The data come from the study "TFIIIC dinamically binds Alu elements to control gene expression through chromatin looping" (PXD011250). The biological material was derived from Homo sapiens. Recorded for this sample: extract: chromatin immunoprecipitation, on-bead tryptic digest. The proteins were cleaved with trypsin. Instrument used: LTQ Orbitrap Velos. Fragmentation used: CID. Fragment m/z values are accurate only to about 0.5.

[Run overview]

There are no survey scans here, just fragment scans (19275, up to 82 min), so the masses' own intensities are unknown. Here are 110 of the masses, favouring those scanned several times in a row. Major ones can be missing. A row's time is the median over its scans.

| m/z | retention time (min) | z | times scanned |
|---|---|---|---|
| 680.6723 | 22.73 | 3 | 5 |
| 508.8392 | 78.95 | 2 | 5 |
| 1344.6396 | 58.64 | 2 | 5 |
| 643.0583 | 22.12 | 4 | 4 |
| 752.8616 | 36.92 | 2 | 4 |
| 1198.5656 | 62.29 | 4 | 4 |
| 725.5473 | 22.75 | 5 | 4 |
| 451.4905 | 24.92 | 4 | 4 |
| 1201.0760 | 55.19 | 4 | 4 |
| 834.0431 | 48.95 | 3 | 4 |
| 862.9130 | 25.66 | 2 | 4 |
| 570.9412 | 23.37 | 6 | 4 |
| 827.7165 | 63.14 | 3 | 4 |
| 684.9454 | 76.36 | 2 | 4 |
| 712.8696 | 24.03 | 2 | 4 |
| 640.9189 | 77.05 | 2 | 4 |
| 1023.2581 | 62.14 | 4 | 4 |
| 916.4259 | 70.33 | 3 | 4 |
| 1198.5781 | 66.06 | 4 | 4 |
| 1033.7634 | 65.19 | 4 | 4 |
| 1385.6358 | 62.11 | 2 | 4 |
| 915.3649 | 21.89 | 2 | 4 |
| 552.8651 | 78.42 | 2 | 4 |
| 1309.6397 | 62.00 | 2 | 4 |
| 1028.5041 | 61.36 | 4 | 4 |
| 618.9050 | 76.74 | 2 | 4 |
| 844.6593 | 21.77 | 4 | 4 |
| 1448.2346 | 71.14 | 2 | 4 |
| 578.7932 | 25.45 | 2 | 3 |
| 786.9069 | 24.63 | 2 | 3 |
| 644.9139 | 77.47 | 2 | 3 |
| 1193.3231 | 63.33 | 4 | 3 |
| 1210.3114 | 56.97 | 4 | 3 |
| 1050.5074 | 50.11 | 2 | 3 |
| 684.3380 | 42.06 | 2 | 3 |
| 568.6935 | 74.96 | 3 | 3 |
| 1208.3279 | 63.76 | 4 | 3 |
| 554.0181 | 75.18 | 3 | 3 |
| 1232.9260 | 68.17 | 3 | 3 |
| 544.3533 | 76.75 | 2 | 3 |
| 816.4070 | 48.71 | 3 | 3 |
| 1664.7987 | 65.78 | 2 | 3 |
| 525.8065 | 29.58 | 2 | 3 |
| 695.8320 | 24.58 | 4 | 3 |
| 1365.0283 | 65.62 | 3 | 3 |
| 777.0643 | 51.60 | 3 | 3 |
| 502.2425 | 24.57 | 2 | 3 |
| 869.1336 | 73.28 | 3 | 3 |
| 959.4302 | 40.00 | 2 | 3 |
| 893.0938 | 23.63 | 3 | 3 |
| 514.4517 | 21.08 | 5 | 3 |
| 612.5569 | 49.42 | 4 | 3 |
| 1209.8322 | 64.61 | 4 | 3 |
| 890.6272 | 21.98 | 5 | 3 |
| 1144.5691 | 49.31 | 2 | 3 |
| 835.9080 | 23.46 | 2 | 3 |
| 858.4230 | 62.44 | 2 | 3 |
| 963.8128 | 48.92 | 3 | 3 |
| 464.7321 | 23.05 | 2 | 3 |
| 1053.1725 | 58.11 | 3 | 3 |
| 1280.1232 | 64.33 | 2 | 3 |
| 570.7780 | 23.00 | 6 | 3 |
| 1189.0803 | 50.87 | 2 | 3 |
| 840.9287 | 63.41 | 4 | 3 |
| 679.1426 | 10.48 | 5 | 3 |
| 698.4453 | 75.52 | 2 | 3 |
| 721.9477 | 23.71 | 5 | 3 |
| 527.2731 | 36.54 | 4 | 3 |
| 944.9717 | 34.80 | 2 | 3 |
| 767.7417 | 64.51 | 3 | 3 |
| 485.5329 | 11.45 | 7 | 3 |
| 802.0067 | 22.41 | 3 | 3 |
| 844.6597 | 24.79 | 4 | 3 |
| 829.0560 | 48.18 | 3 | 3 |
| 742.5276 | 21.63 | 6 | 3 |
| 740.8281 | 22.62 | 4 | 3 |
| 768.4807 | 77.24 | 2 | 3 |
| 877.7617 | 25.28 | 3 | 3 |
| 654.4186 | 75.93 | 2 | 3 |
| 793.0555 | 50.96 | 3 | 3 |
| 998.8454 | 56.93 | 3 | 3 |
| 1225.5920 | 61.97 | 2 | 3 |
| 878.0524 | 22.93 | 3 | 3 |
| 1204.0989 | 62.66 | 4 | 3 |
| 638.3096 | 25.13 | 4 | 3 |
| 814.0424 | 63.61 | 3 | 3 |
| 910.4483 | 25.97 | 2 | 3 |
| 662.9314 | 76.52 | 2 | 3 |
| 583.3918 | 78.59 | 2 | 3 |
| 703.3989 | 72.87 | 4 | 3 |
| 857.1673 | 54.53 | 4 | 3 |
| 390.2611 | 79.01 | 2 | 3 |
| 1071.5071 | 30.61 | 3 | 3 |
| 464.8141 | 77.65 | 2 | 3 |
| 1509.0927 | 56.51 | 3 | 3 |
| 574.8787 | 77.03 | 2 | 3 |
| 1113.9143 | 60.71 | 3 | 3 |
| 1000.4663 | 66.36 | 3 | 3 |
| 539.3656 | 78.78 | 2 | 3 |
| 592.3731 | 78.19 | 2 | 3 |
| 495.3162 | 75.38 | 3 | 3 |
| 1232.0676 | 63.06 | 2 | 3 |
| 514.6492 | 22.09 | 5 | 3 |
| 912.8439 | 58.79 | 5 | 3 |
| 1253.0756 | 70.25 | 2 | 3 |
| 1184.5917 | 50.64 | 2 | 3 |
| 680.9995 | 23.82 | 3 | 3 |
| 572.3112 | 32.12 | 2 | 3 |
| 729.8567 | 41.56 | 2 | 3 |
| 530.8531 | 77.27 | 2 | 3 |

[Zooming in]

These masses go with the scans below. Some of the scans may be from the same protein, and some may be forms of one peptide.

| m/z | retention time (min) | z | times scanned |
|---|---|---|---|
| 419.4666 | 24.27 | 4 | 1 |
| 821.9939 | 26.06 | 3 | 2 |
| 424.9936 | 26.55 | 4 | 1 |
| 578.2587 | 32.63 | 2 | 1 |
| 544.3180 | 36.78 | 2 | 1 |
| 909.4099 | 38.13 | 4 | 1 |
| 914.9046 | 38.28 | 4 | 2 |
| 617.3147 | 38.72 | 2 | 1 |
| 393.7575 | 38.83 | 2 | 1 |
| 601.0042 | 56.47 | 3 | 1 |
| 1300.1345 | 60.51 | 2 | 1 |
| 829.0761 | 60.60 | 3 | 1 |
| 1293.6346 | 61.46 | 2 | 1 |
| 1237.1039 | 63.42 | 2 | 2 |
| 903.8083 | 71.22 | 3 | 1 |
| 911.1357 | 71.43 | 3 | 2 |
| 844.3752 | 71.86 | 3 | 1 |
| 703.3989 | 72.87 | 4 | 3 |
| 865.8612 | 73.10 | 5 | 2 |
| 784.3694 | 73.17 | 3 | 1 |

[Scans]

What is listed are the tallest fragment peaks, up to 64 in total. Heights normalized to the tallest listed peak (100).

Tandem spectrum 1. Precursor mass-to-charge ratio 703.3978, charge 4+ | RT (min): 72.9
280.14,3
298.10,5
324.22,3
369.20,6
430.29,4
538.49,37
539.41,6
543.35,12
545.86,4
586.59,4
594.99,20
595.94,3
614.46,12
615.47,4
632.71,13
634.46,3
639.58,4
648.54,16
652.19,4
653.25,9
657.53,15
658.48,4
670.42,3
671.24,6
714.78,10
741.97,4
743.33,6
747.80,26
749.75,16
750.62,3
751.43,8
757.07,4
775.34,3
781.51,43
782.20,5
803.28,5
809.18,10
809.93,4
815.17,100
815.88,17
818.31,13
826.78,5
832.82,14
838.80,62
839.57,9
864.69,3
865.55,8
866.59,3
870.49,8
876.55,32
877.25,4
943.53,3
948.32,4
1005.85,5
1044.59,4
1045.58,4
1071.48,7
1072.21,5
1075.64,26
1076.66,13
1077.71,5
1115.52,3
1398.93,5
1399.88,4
Peaks accounted for: 280.14 -> b3-H2O, 298.10 -> b3, 369.20 -> b4, 430.29 -> y4, 538.49 -> y10(2+), 543.35 -> y5, 594.99 -> y11(2+), 614.46 -> y6, 615.47 -> y6 13C, 632.71 -> y17(3+), 648.54 -> b12-H2O(2+), 657.53 -> b12(2+), 670.42 -> b7, 714.78 -> y19(3+), 747.80 -> y20(3+), 749.75 -> y14(2+), 751.43 -> y7, 781.51 -> y21(3+), 815.17 -> y22(3+), 818.31 -> y15(2+), 838.80 -> y23(3+), 876.55 -> y24(3+), 948.32 -> y17(2+), 1075.64 -> y10, 1076.66 -> y10 13C, 1398.93 -> y13, 1399.88 -> y13 13C
Proposed sequence: SPLATTVMDFIHVPILPLNHALLAAR (prob. 0.99)
Source protein: Progesterone receptor (PGR, P06401)

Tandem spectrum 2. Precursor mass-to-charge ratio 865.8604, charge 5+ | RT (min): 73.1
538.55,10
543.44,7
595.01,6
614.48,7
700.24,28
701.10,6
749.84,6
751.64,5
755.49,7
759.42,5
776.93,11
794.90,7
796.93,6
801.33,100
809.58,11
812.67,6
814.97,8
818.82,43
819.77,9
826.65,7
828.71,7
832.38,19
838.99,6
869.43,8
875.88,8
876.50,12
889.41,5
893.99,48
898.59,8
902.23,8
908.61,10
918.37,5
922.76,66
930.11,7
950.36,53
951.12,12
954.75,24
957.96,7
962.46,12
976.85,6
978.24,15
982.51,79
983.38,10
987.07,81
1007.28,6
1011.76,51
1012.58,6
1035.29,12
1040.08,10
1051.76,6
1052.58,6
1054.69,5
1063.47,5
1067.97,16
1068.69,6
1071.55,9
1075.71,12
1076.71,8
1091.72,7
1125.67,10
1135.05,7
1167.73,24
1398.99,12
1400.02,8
Against scan 1, the neutral mass is about 1514.70 Da heavier. Recurring here: scan 1's y6, y7, y10, y10(2+), y11(2+), y13, y22(3+) and y24(3+).
Peaks accounted for: 538.55 -> y10(2+), 543.44 -> y5, 595.01 -> y11(2+), 614.48 -> y6, 700.24 -> y13(2+), 751.64 -> y7, 755.49 -> b7, 801.33 -> b16-H3PO4(2+), 814.97 -> y22(3+), 826.65 -> b8, 876.50 -> y24(3+), 908.61 -> y25(3+), 1054.69 -> b10, 1067.97 -> y29(3+), 1075.71 -> y10, 1076.71 -> y10 13C, 1125.67 -> b11, 1398.99 -> y13, 1400.02 -> y13 13C
Proposed sequence: VALVEQDAPMAPGRS[Phospho]PLATTVMDFIHVPILPLNHALLAAR (prob. 0.55); VALVEQDAPMAPGRSPLATT[Phospho]VMDFIHVPILPLNHALLAAR (prob. 0.05); VALVEQDAPMAPGRSPLAT[Phospho]TVMDFIHVPILPLNHALLAAR (prob. 0.05)
These differ only in where the modification sits.
Source protein: Progesterone receptor (PGR, P06401), if the peptide is right

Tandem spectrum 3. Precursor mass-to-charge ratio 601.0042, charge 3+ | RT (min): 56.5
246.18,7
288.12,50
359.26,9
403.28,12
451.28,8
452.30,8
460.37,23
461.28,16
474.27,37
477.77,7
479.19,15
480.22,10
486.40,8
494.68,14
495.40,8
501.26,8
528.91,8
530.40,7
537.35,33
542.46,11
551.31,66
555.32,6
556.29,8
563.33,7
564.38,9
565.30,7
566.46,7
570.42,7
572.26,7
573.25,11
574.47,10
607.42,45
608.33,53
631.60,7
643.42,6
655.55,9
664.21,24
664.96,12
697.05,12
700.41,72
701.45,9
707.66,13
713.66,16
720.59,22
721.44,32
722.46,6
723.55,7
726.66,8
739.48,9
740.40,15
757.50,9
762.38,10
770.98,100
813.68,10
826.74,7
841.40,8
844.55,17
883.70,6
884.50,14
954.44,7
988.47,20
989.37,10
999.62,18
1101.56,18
Peaks accounted for: 288.12 -> y2, 403.28 -> y3, 474.27 -> y4, 494.68 -> b9(2+), 542.46 -> b10-H2O(2+), 551.31 -> b10(2+), 563.33 -> y15(3+), 608.33 -> b11(2+), 655.55 -> b12-H2O(2+) or y12-NH3(2+), 664.21 -> y12(2+) or b12(2+), 700.41 -> y6, 701.45 -> y6 13C, 713.66 -> y13(2+), 757.50 -> b14(2+), 770.98 -> y14(2+), 844.55 -> y15(2+), 988.47 -> b9, 989.37 -> b9 13C, 1101.56 -> b10
Proposed sequence: IFDVRN[Deamidated]GGQILIADLR (prob. 0.55); IFDVRNGGQ[Deamidated]ILIADLR (prob. 0.40)
These differ only in where the modification sits.
Source protein: Protein SEC13 homolog (SEC13, P55735)

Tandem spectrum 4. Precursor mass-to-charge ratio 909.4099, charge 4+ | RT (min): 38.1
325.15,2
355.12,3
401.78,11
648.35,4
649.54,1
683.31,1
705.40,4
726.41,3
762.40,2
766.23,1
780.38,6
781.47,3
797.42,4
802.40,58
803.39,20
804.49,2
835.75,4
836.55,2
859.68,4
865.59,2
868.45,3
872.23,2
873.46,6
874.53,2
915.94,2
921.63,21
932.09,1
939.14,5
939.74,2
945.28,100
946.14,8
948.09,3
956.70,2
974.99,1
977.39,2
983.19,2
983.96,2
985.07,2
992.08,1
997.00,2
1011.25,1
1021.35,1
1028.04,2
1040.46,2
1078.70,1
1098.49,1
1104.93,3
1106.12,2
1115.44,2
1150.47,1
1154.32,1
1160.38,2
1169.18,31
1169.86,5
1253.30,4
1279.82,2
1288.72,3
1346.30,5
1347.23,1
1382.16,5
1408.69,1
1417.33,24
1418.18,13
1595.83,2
Peaks accounted for: 325.15 -> b4, 401.78 -> y8(2+), 648.35 -> y6, 649.54 -> y6 13C, 705.40 -> y7, 762.40 -> b9-H2O, 780.38 -> b9, 781.47 -> b9 13C, 802.40 -> y8, 803.39 -> y8 13C, 873.46 -> y9, 874.53 -> y9 13C, 948.09 -> b21(2+), 1040.46 -> b24(2+), 1150.47 -> b13, 1169.18 -> b26(2+), 1253.30 -> b28(2+), 1288.72 -> b29(2+), 1346.30 -> b30(2+), 1417.33 -> b32(2+), 1595.83 -> y17-NH3
Proposed sequence: VGPADDGPAPSGEEEGEGGGEAGGKEPAADAAPGPSAAFR (prob. 0.90)
Source protein: General transcription factor 3C polypeptide 4 (GTF3C4, Q9UKN8)

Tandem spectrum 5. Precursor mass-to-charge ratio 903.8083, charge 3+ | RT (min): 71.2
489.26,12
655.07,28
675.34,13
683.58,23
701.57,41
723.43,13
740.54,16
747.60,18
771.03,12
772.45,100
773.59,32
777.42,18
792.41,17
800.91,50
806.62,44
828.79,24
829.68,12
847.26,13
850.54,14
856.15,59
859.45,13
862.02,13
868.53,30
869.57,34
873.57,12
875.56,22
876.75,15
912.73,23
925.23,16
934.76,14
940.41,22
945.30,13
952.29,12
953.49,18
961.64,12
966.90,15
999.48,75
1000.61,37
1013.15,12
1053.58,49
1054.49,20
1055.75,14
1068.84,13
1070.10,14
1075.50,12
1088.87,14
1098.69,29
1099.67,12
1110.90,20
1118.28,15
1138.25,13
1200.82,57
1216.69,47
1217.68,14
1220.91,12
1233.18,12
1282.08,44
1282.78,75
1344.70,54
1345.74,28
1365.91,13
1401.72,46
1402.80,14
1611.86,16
Peaks accounted for: 489.26 -> y4, 655.07 -> y11(2+), 675.34 -> y5, 683.58 -> y12(2+), 701.57 -> b11(2+), 747.60 -> y13(2+), 772.45 -> y6, 773.59 -> y6 13C, 777.42 -> b6, 806.62 -> b13(2+), 856.15 -> b14(2+), 912.73 -> b15(2+), 940.41 -> b7, 999.48 -> y8, 1000.61 -> y8 13C, 1053.58 -> b8, 1054.49 -> b8 13C, 1098.69 -> y9, 1099.67 -> y9 13C, 1216.69 -> b9, 1217.68 -> b9 13C, 1282.08 -> b21(2+) or y21(2+), 1344.70 -> b10, 1345.74 -> b10 13C, 1365.91 -> y12, 1401.72 -> b11, 1402.80 -> b11 13C, 1611.86 -> b13
Proposed sequence: FPQYLQYLYQGPIVLNPWDQVK (prob. 0.99)
Source protein: Alpha-S2-casein (CSN1S2, P02663, Bos taurus), a common contaminant

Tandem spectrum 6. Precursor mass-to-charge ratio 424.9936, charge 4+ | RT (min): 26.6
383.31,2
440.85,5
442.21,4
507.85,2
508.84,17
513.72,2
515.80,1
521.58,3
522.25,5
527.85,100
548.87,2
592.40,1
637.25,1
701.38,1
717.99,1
Peaks accounted for: 442.21 -> b4, 513.72 -> b9-H2O(2+)
Proposed sequence: EQLAAVRLYVELHR (prob. 0.90)
Source protein: UBX domain-containing protein 1 (UBXN1, Q04323)

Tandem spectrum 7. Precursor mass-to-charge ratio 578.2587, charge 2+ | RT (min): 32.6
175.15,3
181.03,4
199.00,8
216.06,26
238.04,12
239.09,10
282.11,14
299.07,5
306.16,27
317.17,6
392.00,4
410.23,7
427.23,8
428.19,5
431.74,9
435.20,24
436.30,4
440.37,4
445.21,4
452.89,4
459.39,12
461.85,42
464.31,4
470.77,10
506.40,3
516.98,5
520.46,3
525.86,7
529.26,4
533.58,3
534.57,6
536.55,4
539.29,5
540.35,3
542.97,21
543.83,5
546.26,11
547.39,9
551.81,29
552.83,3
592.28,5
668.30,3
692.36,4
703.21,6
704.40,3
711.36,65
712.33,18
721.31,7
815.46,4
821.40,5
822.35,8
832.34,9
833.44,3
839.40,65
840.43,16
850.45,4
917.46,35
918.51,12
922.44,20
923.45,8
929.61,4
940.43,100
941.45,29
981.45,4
Peaks accounted for: 175.15 -> y1, 199.00 -> b2-NH3, 216.06 -> b2, 299.07 -> b3-H2O, 306.16 -> y2, 317.17 -> b3, 427.23 -> b4-H2O, 435.20 -> y3, 436.30 -> y3 13C, 445.21 -> b4, 461.85 -> y7-H2O(2+), 470.77 -> y7(2+), 546.26 -> y4-H2O, 592.28 -> b5, 703.21 -> b6-H2O, 711.36 -> y5, 712.33 -> y5 13C, 721.31 -> b6, 821.40 -> y6-H2O, 832.34 -> b7-H2O, 839.40 -> y6, 840.43 -> y6 13C, 850.45 -> b7, 922.44 -> y7-H2O, 923.45 -> y7-H2O 13C, 940.43 -> y7, 941.45 -> y7 13C, 981.45 -> b8
Proposed sequence: SQTQFEEMR (prob. 0.99)
Source protein: Progesterone receptor (PGR, P06401)

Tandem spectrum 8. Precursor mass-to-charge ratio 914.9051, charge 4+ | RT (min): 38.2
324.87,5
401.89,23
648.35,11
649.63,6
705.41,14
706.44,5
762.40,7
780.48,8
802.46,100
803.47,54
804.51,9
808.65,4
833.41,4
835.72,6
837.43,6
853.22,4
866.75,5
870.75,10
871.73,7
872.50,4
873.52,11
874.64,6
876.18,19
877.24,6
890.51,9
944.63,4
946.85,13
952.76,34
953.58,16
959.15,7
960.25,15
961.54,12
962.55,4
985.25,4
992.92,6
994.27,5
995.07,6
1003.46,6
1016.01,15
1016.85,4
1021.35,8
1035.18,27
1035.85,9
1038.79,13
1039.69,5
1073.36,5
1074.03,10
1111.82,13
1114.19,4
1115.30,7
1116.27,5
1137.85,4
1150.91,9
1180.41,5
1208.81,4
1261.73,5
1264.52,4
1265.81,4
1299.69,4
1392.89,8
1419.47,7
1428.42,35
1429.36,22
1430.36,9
Peaks accounted for: -
Proposed sequence: not identified

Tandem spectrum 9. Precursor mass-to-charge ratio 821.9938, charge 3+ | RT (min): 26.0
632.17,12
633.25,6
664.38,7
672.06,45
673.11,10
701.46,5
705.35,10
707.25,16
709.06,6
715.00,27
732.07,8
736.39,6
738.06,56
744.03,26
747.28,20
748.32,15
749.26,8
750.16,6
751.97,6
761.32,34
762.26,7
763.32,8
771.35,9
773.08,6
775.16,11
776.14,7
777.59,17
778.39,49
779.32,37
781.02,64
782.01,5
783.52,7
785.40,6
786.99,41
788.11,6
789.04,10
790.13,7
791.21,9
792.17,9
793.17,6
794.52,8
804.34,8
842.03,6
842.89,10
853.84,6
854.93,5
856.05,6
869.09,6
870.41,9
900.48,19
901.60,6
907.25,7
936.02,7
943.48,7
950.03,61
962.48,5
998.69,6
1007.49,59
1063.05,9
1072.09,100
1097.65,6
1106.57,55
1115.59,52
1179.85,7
Peaks accounted for: 672.06 -> b17(3+) or b11(2+), 778.39 -> b13(2+), 786.99 -> b20(3+), 842.89 -> b14(2+), 856.05 -> y15(2+), 900.48 -> b15(2+), 950.03 -> b16(2+), 1007.49 -> b17(2+), 1063.05 -> b18-H2O(2+), 1072.09 -> b18(2+), 1106.57 -> b19-H2O(2+), 1115.59 -> b19(2+)
Proposed sequence: [Gln->pyro-Glu]-QQQEKEDAEHHPDEDVDESES (prob. 0.99)
Source protein: Crooked neck-like protein 1 (CRNKL1, Q9BZJ0)

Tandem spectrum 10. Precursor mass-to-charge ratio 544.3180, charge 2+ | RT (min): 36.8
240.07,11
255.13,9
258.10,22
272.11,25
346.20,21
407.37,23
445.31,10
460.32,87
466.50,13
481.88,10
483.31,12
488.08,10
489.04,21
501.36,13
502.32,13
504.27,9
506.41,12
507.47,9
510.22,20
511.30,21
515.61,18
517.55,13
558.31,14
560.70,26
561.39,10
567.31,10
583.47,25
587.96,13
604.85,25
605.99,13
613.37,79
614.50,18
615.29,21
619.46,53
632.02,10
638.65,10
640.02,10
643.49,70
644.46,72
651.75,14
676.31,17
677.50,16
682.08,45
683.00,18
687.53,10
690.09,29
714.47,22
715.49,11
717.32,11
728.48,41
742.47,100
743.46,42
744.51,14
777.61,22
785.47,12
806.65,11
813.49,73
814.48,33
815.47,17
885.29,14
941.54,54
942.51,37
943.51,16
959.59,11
Peaks accounted for: 346.20 -> y3, 445.31 -> y4, 466.50 -> y8(2+), 558.31 -> y5, 643.49 -> b5, 687.53 -> y6, 742.47 -> b6, 743.46 -> b6 13C, 813.49 -> b7, 814.48 -> b7 13C, 941.54 -> b8, 942.51 -> b8 13C
Proposed sequence: RMLELVAQK (prob. 0.99)
Source protein: UBX domain-containing protein 1 (UBXN1, Q04323)

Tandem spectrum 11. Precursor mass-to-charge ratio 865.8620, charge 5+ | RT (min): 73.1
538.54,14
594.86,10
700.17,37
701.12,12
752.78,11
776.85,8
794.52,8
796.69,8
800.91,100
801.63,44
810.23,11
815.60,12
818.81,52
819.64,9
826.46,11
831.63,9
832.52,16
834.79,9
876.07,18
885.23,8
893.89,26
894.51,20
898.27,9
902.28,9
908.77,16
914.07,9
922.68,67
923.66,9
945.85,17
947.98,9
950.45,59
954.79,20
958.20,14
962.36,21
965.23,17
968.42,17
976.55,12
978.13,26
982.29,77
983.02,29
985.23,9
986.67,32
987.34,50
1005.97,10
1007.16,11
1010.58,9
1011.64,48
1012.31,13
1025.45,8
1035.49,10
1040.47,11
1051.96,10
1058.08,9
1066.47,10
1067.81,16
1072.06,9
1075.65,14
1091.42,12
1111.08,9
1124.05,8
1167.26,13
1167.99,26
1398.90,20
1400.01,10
Peaks accounted for: 538.54 -> y10(2+), 700.17 -> y13(2+), 801.63 -> b16-H3PO4(2+), 826.46 -> b8, 908.77 -> y25(3+), 1067.81 -> y29(3+), 1075.65 -> y10, 1398.90 -> y13, 1400.01 -> y13 13C
Proposed sequence: VALVEQDAPMAPGRS[Phospho]PLATTVMDFIHVPILPLNHALLAAR (prob. 0.25)
Source protein: Progesterone receptor (PGR, P06401), if the peptide is right

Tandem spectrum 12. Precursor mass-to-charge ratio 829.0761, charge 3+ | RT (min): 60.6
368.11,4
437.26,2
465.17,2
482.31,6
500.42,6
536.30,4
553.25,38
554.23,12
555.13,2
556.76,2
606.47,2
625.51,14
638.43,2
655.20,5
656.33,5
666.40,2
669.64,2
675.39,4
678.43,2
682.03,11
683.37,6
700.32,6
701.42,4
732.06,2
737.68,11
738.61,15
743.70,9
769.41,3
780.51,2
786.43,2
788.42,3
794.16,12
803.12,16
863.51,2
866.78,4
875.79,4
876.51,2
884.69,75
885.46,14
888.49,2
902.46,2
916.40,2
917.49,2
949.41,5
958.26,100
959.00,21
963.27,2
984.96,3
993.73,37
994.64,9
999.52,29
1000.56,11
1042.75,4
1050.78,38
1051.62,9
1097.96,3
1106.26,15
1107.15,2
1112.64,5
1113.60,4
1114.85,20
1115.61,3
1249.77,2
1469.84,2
Peaks accounted for: 368.11 -> b3-H2O, 482.31 -> b4-H2O, 553.25 -> b5-H2O, 625.51 -> y10(2+), 675.39 -> y5, 682.03 -> y11(2+), 700.32 -> b6-H2O, 738.61 -> y12(2+), 743.70 -> y18(3+) or b12(2+), 788.42 -> y6, 794.16 -> y13-H2O(2+), 803.12 -> y13(2+), 863.51 -> b7-H2O, 884.69 -> y14(2+), 902.46 -> y7, 958.26 -> y15(2+), 993.73 -> y16(2+), 999.52 -> y8, 1000.56 -> y8 13C, 1050.78 -> y17(2+), 1112.64 -> y9, 1113.60 -> y9 13C, 1114.85 -> y18(2+), 1249.77 -> y10
Proposed sequence: EQQNAFYEILHLPNLNEEQR (prob. 0.99)
Source protein: Immunoglobulin G-binding protein A (spa, P38507, Staphylococcus aureus), a common contaminant

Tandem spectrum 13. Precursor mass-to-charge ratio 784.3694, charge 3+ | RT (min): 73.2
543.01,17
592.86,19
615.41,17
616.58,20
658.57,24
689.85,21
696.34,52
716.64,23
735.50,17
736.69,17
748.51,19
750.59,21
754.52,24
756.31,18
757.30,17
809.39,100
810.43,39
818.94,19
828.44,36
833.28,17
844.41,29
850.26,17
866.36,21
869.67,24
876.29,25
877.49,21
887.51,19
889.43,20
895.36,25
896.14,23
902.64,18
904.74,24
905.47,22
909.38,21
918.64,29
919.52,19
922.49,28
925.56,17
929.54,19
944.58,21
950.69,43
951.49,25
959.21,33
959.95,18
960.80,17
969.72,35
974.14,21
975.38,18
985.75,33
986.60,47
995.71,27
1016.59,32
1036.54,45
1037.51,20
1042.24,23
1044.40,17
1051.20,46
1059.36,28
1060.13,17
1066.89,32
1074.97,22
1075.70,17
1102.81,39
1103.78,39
Peaks accounted for: 658.57 -> b12(2+), 696.34 -> y6, 754.52 -> y14(2+), 809.39 -> y7, 810.43 -> y7 13C, 828.44 -> b15(2+), 869.67 -> y16(2+), 922.49 -> y8, 950.69 -> b17(2+), 969.72 -> y18(2+), 1036.54 -> y9, 1037.51 -> y9 13C, 1044.40 -> b9, 1051.20 -> y19(2+), 1102.81 -> b20(2+)
Proposed sequence: SYYEAN[Deamidated]DVTSAINIIDEAFSK (prob. 0.90)
Source protein: General transcription factor 3C polypeptide 3 (GTF3C3, Q9Y5Q9)

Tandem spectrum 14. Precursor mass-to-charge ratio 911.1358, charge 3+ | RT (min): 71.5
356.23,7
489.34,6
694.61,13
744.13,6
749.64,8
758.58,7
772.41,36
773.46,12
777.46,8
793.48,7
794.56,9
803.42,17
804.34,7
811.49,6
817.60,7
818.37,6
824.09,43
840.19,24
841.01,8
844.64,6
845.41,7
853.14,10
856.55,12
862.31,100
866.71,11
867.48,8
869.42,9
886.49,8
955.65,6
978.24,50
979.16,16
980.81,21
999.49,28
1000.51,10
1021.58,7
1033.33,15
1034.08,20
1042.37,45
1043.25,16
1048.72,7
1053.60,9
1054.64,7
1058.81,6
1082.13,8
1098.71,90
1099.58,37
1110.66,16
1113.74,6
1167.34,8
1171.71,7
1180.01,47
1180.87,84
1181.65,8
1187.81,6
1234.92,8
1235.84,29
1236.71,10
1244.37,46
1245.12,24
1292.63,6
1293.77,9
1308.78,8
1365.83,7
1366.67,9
Peaks accounted for: -
Proposed sequence: no peptide assigned

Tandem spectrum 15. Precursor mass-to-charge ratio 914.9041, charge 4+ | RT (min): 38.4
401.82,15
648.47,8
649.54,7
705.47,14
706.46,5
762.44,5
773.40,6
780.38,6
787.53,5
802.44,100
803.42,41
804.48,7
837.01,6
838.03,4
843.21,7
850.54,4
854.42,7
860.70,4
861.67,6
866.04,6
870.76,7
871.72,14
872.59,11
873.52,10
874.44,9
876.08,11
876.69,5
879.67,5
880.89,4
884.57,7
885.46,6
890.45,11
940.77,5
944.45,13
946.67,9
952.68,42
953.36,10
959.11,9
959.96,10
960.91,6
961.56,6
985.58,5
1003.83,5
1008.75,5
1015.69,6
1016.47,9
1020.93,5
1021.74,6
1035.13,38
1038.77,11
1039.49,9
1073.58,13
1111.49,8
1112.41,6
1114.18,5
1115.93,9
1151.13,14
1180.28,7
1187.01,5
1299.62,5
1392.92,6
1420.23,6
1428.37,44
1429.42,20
Peaks accounted for: -
Proposed sequence: not identified

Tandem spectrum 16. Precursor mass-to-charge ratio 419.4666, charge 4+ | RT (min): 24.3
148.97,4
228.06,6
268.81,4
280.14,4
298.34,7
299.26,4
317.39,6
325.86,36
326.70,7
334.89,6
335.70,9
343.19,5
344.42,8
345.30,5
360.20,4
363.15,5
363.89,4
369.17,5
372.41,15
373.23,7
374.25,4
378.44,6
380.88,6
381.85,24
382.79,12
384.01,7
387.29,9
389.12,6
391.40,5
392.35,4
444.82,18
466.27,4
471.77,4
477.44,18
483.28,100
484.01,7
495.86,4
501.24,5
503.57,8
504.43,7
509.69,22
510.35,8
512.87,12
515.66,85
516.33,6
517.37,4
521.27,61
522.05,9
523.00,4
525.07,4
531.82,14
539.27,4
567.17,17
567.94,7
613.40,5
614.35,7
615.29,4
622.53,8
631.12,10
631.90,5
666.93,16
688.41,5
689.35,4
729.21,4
Peaks accounted for: 228.06 -> b2, 343.19 -> b3, 483.28 -> y8(2+), 512.87 -> b10(2+), 521.27 -> y14(3+), 531.82 -> y9(2+), 567.17 -> y10(2+), 613.40 -> b6, 666.93 -> y12(2+)
Proposed sequence: LNDAQAPKADNKFN[Deamidated]K (prob. 0.45); LNDAQAPKADN[Deamidated]KFNK (prob. 0.40)
These differ only in where the modification sits.
Source protein: Immunoglobulin G-binding protein A (spa, P38507, Staphylococcus aureus), a common contaminant

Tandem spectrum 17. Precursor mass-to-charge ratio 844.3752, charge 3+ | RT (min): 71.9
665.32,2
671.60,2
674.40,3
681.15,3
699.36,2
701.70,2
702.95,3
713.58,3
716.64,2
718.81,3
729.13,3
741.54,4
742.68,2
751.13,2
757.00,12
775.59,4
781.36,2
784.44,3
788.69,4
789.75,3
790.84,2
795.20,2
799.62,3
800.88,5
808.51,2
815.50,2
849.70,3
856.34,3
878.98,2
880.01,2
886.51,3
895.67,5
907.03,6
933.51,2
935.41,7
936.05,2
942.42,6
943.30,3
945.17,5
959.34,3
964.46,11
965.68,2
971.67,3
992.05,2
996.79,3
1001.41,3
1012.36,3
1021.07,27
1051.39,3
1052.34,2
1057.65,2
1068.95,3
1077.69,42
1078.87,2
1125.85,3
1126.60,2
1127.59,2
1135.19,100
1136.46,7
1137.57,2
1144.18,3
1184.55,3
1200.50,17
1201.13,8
Peaks accounted for: 856.34 -> y7, 942.42 -> b10, 943.30 -> b10 13C, 964.46 -> b19(2+), 1021.07 -> b20(2+), 1077.69 -> b21(2+), 1127.59 -> y10, 1135.19 -> b22(2+), 1184.55 -> y11, 1200.50 -> b23(2+) or b12-H2O
Proposed sequence: DKPSGDTAAVFEEGGDVDDLLDMI + a sodium ion in place of a proton (+21.982 Da) (site open) (prob. 0.90)
Source protein: X-ray repair cross-complementing protein 5 (XRCC5, P13010)

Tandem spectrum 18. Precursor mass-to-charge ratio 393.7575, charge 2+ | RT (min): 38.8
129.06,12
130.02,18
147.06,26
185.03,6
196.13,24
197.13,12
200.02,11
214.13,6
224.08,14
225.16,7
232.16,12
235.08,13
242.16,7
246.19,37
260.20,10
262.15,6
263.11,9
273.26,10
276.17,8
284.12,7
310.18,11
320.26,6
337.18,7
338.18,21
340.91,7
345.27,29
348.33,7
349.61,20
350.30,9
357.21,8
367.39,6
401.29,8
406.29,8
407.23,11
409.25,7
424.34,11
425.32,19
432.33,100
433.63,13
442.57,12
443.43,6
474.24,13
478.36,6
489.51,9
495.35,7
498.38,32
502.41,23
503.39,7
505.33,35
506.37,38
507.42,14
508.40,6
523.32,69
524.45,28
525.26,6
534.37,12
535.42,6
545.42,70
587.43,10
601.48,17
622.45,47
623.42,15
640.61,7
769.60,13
Peaks accounted for: 129.06 -> y1-H2O, 147.06 -> y1, 214.13 -> a2, 224.08 -> b2-H2O, 242.16 -> b2, 246.19 -> y2, 273.26 -> y5(2+), 337.18 -> b3-H2O, 338.18 -> b3-NH3, 345.27 -> y3, 424.34 -> b4-H2O, 425.32 -> b4-NH3, 432.33 -> y4, 523.32 -> b5-H2O, 524.45 -> b5-H2O 13C, 545.42 -> y5, 622.45 -> b6-H2O
Proposed sequence: QLLSVVK (prob. 0.99)
Source protein: Progesterone receptor (PGR, P06401)

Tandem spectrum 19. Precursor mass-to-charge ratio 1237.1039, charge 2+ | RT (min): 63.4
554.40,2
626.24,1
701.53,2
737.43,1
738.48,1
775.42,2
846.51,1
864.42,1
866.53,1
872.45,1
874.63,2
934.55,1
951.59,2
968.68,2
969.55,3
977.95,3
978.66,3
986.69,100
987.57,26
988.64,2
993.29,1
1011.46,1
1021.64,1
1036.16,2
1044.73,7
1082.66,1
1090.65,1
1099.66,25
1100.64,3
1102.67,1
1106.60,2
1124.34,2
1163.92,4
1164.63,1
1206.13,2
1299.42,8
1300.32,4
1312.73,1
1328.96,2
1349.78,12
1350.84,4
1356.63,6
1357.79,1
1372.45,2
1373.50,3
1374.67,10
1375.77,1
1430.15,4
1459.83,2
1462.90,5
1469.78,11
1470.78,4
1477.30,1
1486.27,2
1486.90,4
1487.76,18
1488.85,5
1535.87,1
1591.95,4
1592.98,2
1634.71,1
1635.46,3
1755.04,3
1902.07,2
Peaks accounted for: 554.40 -> b5-H2O, 701.53 -> b6-H2O, 969.55 -> y8-NH3, 986.69 -> y8, 987.57 -> y8 13C, 1044.73 -> y17(2+), 1099.66 -> y9, 1100.64 -> y9 13C, 1349.78 -> y11, 1350.84 -> y11 13C, 1356.63 -> b11-H2O, 1374.67 -> b11, 1375.77 -> b11 13C, 1462.90 -> y12, 1469.78 -> b12-H2O, 1487.76 -> b12, 1488.85 -> b12 13C, 1591.95 -> y13, 1592.98 -> y13 13C, 1755.04 -> y14
Proposed sequence: EQQN[Deamidated]AFYEILHLPNLTEEQR (prob. 0.80); EQ[Deamidated]QNAFYEILHLPNLTEEQR (prob. 0.05); EQQ[Deamidated]NAFYEILHLPNLTEEQR (prob. 0.05)
These differ only in where the modification sits.
Source protein: Immunoglobulin G-binding protein A (spa, P38507, Staphylococcus aureus), a common contaminant

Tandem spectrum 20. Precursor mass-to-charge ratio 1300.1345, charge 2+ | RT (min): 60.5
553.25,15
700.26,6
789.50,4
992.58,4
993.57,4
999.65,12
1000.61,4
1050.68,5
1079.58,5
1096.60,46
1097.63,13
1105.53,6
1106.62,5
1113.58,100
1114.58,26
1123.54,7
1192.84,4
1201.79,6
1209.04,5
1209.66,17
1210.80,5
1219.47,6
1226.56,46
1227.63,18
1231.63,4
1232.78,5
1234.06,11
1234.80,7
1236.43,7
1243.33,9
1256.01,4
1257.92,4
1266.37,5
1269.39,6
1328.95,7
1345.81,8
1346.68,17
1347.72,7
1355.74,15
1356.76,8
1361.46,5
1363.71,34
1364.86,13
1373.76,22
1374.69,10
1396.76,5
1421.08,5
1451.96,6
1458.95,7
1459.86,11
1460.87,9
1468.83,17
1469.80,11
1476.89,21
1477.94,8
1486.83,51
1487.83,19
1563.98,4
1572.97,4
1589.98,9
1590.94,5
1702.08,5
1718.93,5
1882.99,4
Compared with scan 12, this peptide measures about 114.05 Da heavier. Shifted by that mass, divided by the ion's charge: scan 12's y5 to 789.50 (y6 here), y8 to 1113.58 (y9 here), y9 to 1226.56 (y10 here), y10 to 1363.71 (y11 here), y16(2+) to 1050.68 (y17(2+) here).
Peaks accounted for: 553.25 -> b5-H2O, 700.26 -> b6-H2O, 789.50 -> y6, 992.58 -> b8-H2O, 993.57 -> b8-NH3, 1050.68 -> y17(2+), 1096.60 -> y9-NH3, 1097.63 -> y9-NH3 13C, 1105.53 -> b9-H2O, 1113.58 -> y9, 1114.58 -> y9 13C, 1123.54 -> b9, 1209.66 -> y10-NH3, 1210.80 -> y10-NH3 13C, 1226.56 -> y10, 1227.63 -> y10 13C, 1346.68 -> y11-NH3, 1347.72 -> y11-NH3 13C, 1355.74 -> b11-H2O, 1363.71 -> y11, 1364.86 -> y11 13C, 1373.76 -> b11, 1374.69 -> b11 13C, 1459.86 -> y12-NH3, 1460.87 -> y12-NH3 13C, 1468.83 -> b12-H2O, 1476.89 -> y12, 1477.94 -> y12 13C, 1486.83 -> b12, 1487.83 -> b12 13C, 1572.97 -> y13-NH3, 1589.98 -> y13, 1590.94 -> y13 13C, 1702.08 -> y14-NH3, 1718.93 -> y14
Proposed sequence: EQQNAFYEILHLPNLNEEQRN (prob. 0.90)
Source protein: Immunoglobulin G-binding protein A (spa, P38507, Staphylococcus aureus), a common contaminant

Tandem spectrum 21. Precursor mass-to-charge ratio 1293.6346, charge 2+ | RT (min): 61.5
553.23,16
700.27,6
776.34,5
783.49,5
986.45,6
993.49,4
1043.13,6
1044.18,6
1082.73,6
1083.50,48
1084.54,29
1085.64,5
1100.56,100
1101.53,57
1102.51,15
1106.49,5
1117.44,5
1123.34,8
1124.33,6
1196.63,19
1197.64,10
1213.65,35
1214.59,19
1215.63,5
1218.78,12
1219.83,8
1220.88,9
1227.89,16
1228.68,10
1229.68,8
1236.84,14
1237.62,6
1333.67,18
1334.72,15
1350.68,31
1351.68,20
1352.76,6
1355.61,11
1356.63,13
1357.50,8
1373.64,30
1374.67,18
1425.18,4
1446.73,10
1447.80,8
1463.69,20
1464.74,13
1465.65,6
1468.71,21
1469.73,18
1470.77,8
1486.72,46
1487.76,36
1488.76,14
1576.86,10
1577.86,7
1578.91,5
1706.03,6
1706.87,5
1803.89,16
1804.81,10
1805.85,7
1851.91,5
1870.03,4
Peaks accounted for: 553.23 -> b5-H2O, 700.27 -> b6-H2O, 776.34 -> y6, 986.45 -> y8-NH3, 993.49 -> b8-NH3, 1083.50 -> y9-NH3, 1084.54 -> y9-NH3 13C, 1100.56 -> y9, 1101.53 -> y9 13C, 1106.49 -> b9-NH3, 1196.63 -> y10-NH3, 1197.64 -> y10-NH3 13C, 1213.65 -> y10, 1214.59 -> y10 13C, 1227.89 -> b20(2+), 1333.67 -> y11-NH3, 1334.72 -> y11-NH3 13C, 1350.68 -> y11, 1351.68 -> y11 13C, 1355.61 -> b11-H2O, 1356.63 -> b11-NH3, 1357.50 -> b11-NH3 13C, 1373.64 -> b11, 1374.67 -> b11 13C, 1446.73 -> y12-NH3, 1447.80 -> y12-NH3 13C, 1463.69 -> y12, 1464.74 -> y12 13C, 1468.71 -> b12-H2O, 1486.72 -> b12, 1487.76 -> b12 13C, 1576.86 -> y13, 1577.86 -> y13 13C, 1706.03 -> y14, 1706.87 -> y14 13C, 1851.91 -> y15-NH3
Proposed sequence: EQQNAFYEILHLPNLTEEQRN (prob. 0.99)
Source protein: Immunoglobulin G-binding protein A (spa, P38507, Staphylococcus aureus), a common contaminant

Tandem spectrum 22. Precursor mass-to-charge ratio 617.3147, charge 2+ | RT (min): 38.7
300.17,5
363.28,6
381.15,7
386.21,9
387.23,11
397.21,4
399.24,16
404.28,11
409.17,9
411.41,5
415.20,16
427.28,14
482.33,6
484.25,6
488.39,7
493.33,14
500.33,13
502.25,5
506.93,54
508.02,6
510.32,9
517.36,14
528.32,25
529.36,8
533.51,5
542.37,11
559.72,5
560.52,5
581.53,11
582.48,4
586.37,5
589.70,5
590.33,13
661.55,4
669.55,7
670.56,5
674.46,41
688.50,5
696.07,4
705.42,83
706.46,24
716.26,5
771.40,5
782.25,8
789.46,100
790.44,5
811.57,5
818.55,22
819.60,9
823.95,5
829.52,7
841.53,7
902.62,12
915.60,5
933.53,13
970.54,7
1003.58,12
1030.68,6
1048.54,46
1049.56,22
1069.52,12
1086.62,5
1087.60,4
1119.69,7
Peaks accounted for: 300.17 -> b3, 386.21 -> y3-H2O, 387.23 -> a4 or y3-NH3, 397.21 -> b4-H2O, 404.28 -> y3, 415.20 -> b4, 500.33 -> y4-NH3 or a5, 510.32 -> b5-H2O, 517.36 -> y4, 528.32 -> b5, 529.36 -> b5 13C, 560.52 -> y10(2+), 705.42 -> y6, 706.46 -> y6 13C, 716.26 -> b7, 811.57 -> b8-H2O, 818.55 -> y7, 819.60 -> y7 13C, 829.52 -> b8, 915.60 -> y8-H2O, 933.53 -> y8, 1048.54 -> y9, 1049.56 -> y9 13C, 1069.52 -> b10-NH3, 1086.62 -> b10, 1119.69 -> y10
Proposed sequence: LADDLSTLQEK picked at isotope +1 (prob. 0.90)
Source protein: Nuclear mitotic apparatus protein 1 (NUMA1, Q14980)

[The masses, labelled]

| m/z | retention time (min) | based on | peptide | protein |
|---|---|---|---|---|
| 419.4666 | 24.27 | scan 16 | LNDAQAPKADNKFN[Deamidated]K (site uncertain) | spa of Staphylococcus aureus, a contaminant |
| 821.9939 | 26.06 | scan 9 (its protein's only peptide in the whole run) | [Gln->pyro-Glu]-QQQEKEDAEHHPDEDVDESES | CRNKL1 (rests on one peptide) |
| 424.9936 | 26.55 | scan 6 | EQLAAVRLYVELHR | UBXN1 |
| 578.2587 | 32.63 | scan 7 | SQTQFEEMR | PGR |
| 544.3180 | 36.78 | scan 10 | RMLELVAQK | UBXN1 |
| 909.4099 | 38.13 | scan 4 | VGPADDGPAPSGEEEGEGGGEAGGKEPAADAAPGPSAAFR | GTF3C4 |
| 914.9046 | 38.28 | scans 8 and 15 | unknown | - |
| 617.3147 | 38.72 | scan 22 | LADDLSTLQEK picked at isotope +1 | NUMA1 |
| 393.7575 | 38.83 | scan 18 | QLLSVVK | PGR |
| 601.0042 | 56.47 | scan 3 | IFDVRN[Deamidated]GGQILIADLR (site uncertain) | SEC13 |
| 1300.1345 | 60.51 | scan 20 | EQQNAFYEILHLPNLNEEQRN | spa of Staphylococcus aureus, a contaminant |
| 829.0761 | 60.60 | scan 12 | EQQNAFYEILHLPNLNEEQR | spa of Staphylococcus aureus, a contaminant |
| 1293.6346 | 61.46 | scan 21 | EQQNAFYEILHLPNLTEEQRN | spa of Staphylococcus aureus, a contaminant |
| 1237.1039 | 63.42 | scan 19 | EQQN[Deamidated]AFYEILHLPNLTEEQR (site uncertain) | spa of Staphylococcus aureus, a contaminant |
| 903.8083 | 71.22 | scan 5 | FPQYLQYLYQGPIVLNPWDQVK | CSN1S2 of Bos taurus, a contaminant |
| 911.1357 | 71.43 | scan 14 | unknown | - |
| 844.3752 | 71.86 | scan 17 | DKPSGDTAAVFEEGGDVDDLLDMI with a sodium ion in place of a proton (+21.982 Da) (unlocalised) | XRCC5 |
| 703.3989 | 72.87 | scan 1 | SPLATTVMDFIHVPILPLNHALLAAR | PGR |
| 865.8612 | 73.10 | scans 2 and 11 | VALVEQDAPMAPGRS[Phospho]PLATTVMDFIHVPILPLNHALLAAR (uncertain) | PGR, if the peptide is right |
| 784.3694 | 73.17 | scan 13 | SYYEAN[Deamidated]DVTSAINIIDEAFSK | GTF3C3 |

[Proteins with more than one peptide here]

- Scans 1, 7 and 18: 3 peptides of Progesterone receptor (PGR, P06401). These scans cover residues 294-319, 725-731 and 837-845 of its 933 residues. Scans 2 and 11 may belong here too.
- Scans 6 and 10: 2 peptides of UBX domain-containing protein 1 (UBXN1, Q04323). These scans cover residues 97-105 and 234-247 of its 297 residues.
- Scans 12, 16, 19, 20 and 21: 5 peptides of Immunoglobulin G-binding protein A (spa, P38507, Staphylococcus aureus), a common contaminant. These scans cover residues 219-239 and 262-297 of its 508 residues.